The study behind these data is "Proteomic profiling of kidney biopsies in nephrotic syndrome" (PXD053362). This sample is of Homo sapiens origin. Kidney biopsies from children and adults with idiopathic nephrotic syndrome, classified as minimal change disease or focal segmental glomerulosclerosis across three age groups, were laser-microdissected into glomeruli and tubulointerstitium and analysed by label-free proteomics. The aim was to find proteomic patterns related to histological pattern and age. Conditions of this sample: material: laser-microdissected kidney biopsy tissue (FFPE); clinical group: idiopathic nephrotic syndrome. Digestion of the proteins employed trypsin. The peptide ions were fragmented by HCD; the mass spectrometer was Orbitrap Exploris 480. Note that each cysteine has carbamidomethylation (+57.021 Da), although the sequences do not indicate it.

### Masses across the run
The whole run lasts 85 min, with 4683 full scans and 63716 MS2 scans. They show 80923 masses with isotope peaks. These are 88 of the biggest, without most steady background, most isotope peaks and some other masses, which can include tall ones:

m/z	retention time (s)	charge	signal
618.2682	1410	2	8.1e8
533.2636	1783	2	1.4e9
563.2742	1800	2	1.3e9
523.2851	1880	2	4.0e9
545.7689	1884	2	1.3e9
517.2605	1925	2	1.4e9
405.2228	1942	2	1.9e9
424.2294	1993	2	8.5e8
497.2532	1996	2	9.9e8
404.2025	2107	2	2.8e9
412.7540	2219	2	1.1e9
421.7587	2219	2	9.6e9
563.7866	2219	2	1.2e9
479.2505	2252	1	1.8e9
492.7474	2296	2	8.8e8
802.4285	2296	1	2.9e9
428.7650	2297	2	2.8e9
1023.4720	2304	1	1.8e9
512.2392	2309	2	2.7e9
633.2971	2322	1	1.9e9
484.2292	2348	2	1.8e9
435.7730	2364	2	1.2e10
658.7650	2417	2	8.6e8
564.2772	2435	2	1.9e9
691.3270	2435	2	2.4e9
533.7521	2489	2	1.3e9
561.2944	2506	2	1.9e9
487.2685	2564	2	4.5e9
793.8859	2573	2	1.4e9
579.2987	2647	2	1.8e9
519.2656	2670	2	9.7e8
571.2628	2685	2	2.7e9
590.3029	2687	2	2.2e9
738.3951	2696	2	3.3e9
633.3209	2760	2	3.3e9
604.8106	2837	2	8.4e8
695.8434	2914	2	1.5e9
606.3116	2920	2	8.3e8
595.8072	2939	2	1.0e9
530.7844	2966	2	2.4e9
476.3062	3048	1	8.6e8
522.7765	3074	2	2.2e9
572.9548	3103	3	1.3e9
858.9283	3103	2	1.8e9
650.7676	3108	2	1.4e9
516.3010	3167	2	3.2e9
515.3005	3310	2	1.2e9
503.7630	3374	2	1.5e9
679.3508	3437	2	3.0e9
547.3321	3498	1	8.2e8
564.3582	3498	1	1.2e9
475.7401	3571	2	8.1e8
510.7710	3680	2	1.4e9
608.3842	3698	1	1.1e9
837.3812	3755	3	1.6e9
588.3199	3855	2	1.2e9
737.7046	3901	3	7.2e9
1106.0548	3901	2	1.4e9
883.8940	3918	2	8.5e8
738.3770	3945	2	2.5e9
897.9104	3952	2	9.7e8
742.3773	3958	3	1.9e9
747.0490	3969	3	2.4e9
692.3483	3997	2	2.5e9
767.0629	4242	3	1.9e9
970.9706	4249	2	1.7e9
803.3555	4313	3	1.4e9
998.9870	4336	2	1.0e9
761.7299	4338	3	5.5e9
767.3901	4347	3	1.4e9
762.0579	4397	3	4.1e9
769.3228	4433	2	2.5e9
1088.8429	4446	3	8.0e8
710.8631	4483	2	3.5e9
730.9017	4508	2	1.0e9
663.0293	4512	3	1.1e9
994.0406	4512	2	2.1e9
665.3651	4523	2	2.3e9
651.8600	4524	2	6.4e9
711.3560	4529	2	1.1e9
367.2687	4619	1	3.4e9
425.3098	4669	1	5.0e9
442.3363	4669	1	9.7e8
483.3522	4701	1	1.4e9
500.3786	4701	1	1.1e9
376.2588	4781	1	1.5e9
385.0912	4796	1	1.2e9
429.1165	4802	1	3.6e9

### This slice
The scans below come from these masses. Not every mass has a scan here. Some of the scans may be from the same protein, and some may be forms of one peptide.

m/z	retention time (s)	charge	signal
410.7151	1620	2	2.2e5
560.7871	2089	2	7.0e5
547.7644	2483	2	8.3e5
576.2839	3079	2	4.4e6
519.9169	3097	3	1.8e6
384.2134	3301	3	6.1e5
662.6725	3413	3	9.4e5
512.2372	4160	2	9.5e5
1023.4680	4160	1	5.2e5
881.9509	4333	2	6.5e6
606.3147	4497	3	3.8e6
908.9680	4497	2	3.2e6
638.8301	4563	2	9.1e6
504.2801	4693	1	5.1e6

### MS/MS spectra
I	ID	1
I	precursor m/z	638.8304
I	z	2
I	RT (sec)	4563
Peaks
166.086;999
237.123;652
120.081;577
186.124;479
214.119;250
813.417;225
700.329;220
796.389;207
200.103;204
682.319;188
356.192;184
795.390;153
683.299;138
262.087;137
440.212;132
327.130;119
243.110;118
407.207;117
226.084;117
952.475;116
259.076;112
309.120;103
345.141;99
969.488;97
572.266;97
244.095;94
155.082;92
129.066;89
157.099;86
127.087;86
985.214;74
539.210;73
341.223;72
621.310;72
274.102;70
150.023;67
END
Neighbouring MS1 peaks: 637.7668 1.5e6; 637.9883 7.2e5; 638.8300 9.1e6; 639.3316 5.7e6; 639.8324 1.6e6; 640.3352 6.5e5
Annotation: imm(F) (120.081); GA internal (129.066); VG internal (157.099); y1 (166.086); GAA internal (200.103); b2-H2O (226.084); y2 (237.123); NQ internal (243.110); b2 (244.095); b3-H2O (327.130); b3 (345.141); LNQ internal (356.192); b4-H2O (440.212); b5 (572.266); b6-H2O (682.319); b6-NH3 (683.299); b6 (700.329); b7-H2O (795.390); b7-NH3 (796.389); b7 (813.417); b9-NH3 (952.475); b9 (969.488)
Suggested sequence: ENTLNQLVGAAF
Confidence in the match: 99%
From: Methylmalonate-semialdehyde/malonate-semialdehyde dehydrogenase [acylating], mitochondrial (ALDH6A1, Q02252)

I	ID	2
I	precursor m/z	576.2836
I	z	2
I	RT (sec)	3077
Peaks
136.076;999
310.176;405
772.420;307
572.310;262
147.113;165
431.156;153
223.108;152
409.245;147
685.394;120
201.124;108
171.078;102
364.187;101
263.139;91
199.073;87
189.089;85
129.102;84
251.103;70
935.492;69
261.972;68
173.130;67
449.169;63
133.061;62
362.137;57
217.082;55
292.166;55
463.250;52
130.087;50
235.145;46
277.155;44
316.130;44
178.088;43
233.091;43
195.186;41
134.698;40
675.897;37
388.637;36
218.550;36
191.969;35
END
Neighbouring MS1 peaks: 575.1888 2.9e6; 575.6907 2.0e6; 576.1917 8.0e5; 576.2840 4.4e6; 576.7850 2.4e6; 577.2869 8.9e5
Annotation: y1-H2O (129.102); y1-NH3 (130.087); imm(Y) (136.076); y1 (147.113); SI-CO internal (173.130); a2 (189.089); b2-H2O (199.073); SI internal (201.124); b2 (217.082); SY-CO internal (223.108); SY-H2O internal (233.091); YV-CO internal (235.145); SY internal (251.103); YV internal (263.139); IY internal (277.155); y2-H2O (292.166); y2 (310.176); b3-H2O (362.137); YSI internal (364.187); y3 (409.245); b4-H2O (449.169); y4 (572.310); y5 (685.394); y6 (772.420); y7 (935.492)
Suggested sequence: ESYSIYVYK
Confidence in the match: 99%
From: Histone H2B type 1-J (H2BC11, P06899) (or a close relative)

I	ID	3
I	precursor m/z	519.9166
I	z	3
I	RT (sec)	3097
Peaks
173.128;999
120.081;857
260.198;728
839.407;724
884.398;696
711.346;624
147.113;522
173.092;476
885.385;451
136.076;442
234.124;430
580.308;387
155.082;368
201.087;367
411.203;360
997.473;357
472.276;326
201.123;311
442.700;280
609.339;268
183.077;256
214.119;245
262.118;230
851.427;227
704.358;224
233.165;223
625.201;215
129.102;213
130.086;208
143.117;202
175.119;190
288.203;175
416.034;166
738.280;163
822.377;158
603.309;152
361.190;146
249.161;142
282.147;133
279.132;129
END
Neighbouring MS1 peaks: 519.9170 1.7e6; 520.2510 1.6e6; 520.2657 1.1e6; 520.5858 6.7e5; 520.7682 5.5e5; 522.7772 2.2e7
Annotation: imm(F) (120.081); y1-H2O (129.102); y1-NH3 (130.086); y1 (147.113); a2 (173.092); b2-H2O (183.077); b2 (201.087); y2 (260.198); b3-H2O (282.147); VNF internal (361.190); y7(2+) (442.700); y4 (472.276); y5 (609.339); y7 (884.398); y8 (997.473)
Suggested sequence: EAVNFICDHPDIK
Confidence in the match: 99%
From: Methylmalonate-semialdehyde/malonate-semialdehyde dehydrogenase [acylating], mitochondrial (ALDH6A1, Q02252)

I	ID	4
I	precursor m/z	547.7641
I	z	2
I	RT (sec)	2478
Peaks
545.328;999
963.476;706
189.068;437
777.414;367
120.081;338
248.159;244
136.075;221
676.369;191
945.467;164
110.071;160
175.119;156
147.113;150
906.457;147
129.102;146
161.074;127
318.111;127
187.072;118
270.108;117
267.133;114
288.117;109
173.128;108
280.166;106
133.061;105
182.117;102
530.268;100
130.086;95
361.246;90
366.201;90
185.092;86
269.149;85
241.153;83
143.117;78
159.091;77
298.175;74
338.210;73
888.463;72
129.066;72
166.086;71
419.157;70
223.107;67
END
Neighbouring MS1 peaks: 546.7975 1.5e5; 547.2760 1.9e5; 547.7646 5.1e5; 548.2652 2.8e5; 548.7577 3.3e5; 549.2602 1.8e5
Annotation: y1-H2O (129.102); y1-NH3 (130.086); y1 (147.113); a2 (161.074); PS internal (185.092); GE internal (187.072); b2 (189.068); y2 (248.159); GET-H2O internal (270.108); PSI-H2O internal (280.166); GET internal (288.117); PSI internal (298.175); b3 (318.111); y3 (361.246); b4 (419.157); y5 (545.328); y6 (676.369); y7 (777.414); y8 (906.457); y9-H2O (945.467); y9 (963.476)
Suggested sequence: MGETMPSITK
Confidence in the match: 99%
From: Methylmalonate-semialdehyde/malonate-semialdehyde dehydrogenase [acylating], mitochondrial (ALDH6A1, Q02252)

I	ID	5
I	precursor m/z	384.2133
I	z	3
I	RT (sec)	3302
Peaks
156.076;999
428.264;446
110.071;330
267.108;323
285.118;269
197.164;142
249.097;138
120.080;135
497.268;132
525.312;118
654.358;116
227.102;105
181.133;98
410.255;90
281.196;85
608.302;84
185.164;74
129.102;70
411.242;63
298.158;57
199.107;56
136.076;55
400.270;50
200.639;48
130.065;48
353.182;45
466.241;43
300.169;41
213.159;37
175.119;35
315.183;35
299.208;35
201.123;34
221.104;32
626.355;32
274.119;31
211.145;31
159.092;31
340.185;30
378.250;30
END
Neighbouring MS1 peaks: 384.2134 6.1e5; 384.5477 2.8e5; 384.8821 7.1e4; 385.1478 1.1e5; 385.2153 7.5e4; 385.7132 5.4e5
Annotation: imm(H) (110.071); y1 (156.076); imm(W) (159.092); LV-CO internal (185.164); PE-CO internal (199.107); LP internal (211.145); LV internal (213.159); PE internal (227.102); y2-H2O (267.108); y2 (285.118); WL internal (300.169); b2 (315.183); LPE internal (340.185); y6-H2O(2+) (353.182); a3 (400.270); b3-H2O (410.255); b3 (428.264); y4 (497.268); b4 (525.312); y5-H2O (608.302); b5 (654.358)
Suggested sequence: KWLPELVEH
Confidence in the match: 99%
From: Methylmalonate-semialdehyde/malonate-semialdehyde dehydrogenase [acylating], mitochondrial (ALDH6A1, Q02252)

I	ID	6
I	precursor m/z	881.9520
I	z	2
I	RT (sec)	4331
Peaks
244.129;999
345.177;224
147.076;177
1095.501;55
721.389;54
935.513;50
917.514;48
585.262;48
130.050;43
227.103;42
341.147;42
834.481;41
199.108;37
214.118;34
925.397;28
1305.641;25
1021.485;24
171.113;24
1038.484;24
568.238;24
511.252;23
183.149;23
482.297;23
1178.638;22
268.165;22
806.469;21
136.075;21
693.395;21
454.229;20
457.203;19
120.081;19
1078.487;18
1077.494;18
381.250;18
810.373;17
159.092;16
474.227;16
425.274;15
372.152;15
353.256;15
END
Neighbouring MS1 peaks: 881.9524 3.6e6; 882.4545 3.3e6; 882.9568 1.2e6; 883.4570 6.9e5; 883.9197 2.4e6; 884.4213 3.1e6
Annotation: y1-NH3 (130.050); y1 (147.076); LG internal (171.113); TP internal (199.108); b2 (214.118); y2-NH3 (227.103); y2 (244.129); LGP internal (268.165); DQP internal (341.147); y3 (345.177); AGDQ internal (372.152); LGPL internal (381.250); PLIT internal (425.274); PGADL internal (454.229); b5 (457.203); PGADLG internal (511.252); b6-NH3 (568.238); b6 (585.262); b9 (810.373); b10 (925.397); y9-H2O (935.513); b11 (1038.484); b12-H2O (1077.494); b12-NH3 (1078.487); b12 (1095.501); y12 (1178.638); b14 (1305.641)
Suggested sequence: VNAGDQPGADLGPLITPQ
Confidence in the match: 99%
From: Methylmalonate-semialdehyde/malonate-semialdehyde dehydrogenase [acylating], mitochondrial (ALDH6A1, Q02252)

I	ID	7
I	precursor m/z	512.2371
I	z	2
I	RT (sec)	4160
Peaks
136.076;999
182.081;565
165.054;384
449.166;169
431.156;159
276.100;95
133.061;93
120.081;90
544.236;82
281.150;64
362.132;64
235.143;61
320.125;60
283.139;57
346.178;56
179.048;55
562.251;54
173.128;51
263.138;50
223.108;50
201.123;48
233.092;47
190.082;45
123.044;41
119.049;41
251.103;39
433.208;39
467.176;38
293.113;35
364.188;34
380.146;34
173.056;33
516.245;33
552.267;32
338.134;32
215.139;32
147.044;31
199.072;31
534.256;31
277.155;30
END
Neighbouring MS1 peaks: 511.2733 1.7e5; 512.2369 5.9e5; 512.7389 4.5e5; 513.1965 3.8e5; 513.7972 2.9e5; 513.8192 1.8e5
Annotation: imm(Y) (136.076); SI-CO internal (173.128); y1 (182.081); b2-H2O (199.072); SI internal (201.123); SY-CO internal (223.108); SY-H2O internal (233.092); SY internal (251.103); y2-H2O (263.138); IY internal (277.155); y2 (281.150); SYS-H2O internal (320.125); SYS internal (338.134); YSI-H2O internal (346.178); b3-H2O (362.132); YSI internal (364.188); b3 (380.146); b4-H2O (449.166); b4 (467.176); b5-H2O (562.251)
Suggested sequence: ESYSIYVY
Confidence in the match: 98%
From: Histone H2B type 1-J (H2BC11, P06899) (or a close relative)

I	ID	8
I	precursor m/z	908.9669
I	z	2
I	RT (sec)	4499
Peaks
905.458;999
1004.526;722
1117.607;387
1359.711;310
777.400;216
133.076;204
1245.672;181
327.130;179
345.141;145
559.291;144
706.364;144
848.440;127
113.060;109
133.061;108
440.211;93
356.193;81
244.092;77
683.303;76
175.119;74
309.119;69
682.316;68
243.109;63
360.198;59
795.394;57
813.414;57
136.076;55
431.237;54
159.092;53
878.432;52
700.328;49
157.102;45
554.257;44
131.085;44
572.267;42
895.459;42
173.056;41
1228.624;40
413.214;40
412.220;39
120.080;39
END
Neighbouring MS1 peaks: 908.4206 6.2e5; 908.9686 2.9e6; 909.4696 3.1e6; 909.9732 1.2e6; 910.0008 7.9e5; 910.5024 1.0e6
Against scan 1, the neutral mass is about 540.27 Da heavier. Shared peaks include that scan's b2, b3, b5, b6 and b7. Moved by the same mass: scan 1's y1 to 706.364 (y7 here), y2 to 777.400 (y8 here).
Annotation: imm(F) (120.080); y1 (175.119); NQ internal (243.109); b2 (244.092); b3-H2O (327.130); b3 (345.141); LNQ internal (356.193); y3 (360.198); y4 (431.237); b4-H2O (440.211); b5-H2O (554.257); y6 (559.291); b5 (572.267); b6-H2O (682.316); b6-NH3 (683.303); b6 (700.328); y7 (706.364); y8 (777.400); b7-H2O (795.394); b7 (813.414); y9 (848.440); b8-NH3 (895.459); y10 (905.458); y11 (1004.526); y12 (1117.607); y13 (1245.672); y14 (1359.711)
Suggested sequence: ENTLNQLVGAAFGAAGQR
Confidence in the match: 99%
From: Methylmalonate-semialdehyde/malonate-semialdehyde dehydrogenase [acylating], mitochondrial (ALDH6A1, Q02252)

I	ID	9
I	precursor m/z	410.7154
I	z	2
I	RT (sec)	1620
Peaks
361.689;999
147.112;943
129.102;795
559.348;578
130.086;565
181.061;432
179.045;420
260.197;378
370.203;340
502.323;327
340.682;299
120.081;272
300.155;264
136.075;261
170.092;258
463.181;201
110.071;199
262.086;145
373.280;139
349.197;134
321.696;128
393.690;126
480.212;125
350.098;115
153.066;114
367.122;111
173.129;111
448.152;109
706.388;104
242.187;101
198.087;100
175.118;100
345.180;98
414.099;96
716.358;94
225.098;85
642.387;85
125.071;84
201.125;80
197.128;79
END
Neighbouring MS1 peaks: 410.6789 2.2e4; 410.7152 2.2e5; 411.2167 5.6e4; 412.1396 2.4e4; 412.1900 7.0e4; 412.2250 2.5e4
Annotation: y1-H2O (129.102); y1-NH3 (130.086); y1 (147.112); b2-CH4SO (198.087); y2-H2O (242.187); y2 (260.197); b2 (262.086); GEI internal (300.155); y6-NH3(2+) (345.180); y3 (373.280); b4 (448.152); y4 (502.323); y5 (559.348); y6-CH4SO (642.387); y6 (706.388)
Suggested sequence: NM[Oxidation]GEILK
Confidence in the match: 99%
From: 2-iminobutanoate/2-iminopropanoate deaminase (RIDA, P52758)

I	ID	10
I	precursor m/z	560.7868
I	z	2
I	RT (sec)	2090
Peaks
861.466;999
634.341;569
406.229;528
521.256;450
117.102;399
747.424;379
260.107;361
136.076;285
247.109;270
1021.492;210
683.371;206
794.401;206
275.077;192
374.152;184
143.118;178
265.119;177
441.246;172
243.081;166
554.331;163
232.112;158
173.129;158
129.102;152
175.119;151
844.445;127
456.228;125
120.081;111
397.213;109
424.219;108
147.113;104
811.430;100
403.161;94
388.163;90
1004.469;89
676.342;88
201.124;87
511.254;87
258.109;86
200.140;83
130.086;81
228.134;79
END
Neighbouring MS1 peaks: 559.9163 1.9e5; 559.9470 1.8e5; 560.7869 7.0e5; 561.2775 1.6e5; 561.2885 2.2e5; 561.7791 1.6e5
Annotation: -
Suggested sequence: no reliable match

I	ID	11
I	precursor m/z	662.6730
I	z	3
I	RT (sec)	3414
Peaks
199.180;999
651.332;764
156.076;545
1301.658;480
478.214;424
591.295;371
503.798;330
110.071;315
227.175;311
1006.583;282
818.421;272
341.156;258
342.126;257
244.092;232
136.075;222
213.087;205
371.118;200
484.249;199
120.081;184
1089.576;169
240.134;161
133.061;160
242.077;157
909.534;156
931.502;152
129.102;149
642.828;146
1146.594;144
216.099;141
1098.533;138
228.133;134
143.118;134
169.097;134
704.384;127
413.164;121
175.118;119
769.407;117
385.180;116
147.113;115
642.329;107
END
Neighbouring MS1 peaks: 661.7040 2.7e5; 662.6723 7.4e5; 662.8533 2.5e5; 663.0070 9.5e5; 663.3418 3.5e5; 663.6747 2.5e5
Annotation: imm(H) (110.071); y1 (156.076); AP internal (169.097); a2 (199.180); PD internal (213.087); SGA internal (216.099); b2 (227.175); LN internal (228.133); QD internal (244.092); y3 (341.156); y4 (478.214); y5 (591.295); y12-H2O(2+) (642.329); y12-H2O(2+) isotope (642.828); y12(2+) (651.332); y6 (704.384); y7 (818.421); y8 (931.502); y10 (1089.576); y12 (1301.658)
Suggested sequence: LLQDSGAPDGTLNIIHGQH
Confidence in the match: 99%
From: Methylmalonate-semialdehyde/malonate-semialdehyde dehydrogenase [acylating], mitochondrial (ALDH6A1, Q02252)

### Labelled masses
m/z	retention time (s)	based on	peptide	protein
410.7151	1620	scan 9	NM[Oxidation]GEILK	RIDA
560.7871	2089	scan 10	not assigned	-
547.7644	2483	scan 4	MGETMPSITK	ALDH6A1
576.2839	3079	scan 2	ESYSIYVYK	H2BC11 (or a close relative)
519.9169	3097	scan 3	EAVNFICDHPDIK	ALDH6A1
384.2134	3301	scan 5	KWLPELVEH	ALDH6A1
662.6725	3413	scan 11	LLQDSGAPDGTLNIIHGQH	ALDH6A1
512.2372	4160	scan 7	ESYSIYVY	H2BC11 (or a close relative)
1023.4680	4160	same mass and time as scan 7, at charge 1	ESYSIYVY	H2BC11 (or a close relative)
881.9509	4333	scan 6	VNAGDQPGADLGPLITPQ	ALDH6A1
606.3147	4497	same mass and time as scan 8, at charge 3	ENTLNQLVGAAFGAAGQR	ALDH6A1
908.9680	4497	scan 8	ENTLNQLVGAAFGAAGQR	ALDH6A1
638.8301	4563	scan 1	ENTLNQLVGAAF	ALDH6A1
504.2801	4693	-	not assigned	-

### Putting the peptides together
- Scans 1, 3, 4, 5, 6, 8 and 11: 7 peptides of Methylmalonate-semialdehyde/malonate-semialdehyde dehydrogenase [acylating], mitochondrial (ALDH6A1, Q02252). These scans cover residues 156-165, 224-255, 299-316, 331-339 and 345-362 of its 535 residues.
- Scans 2 and 7: 2 peptides of Histone H2B type 1-J (H2BC11, P06899). These scans cover residues 36-44 of its 126 residues. Each could also come from a close relative.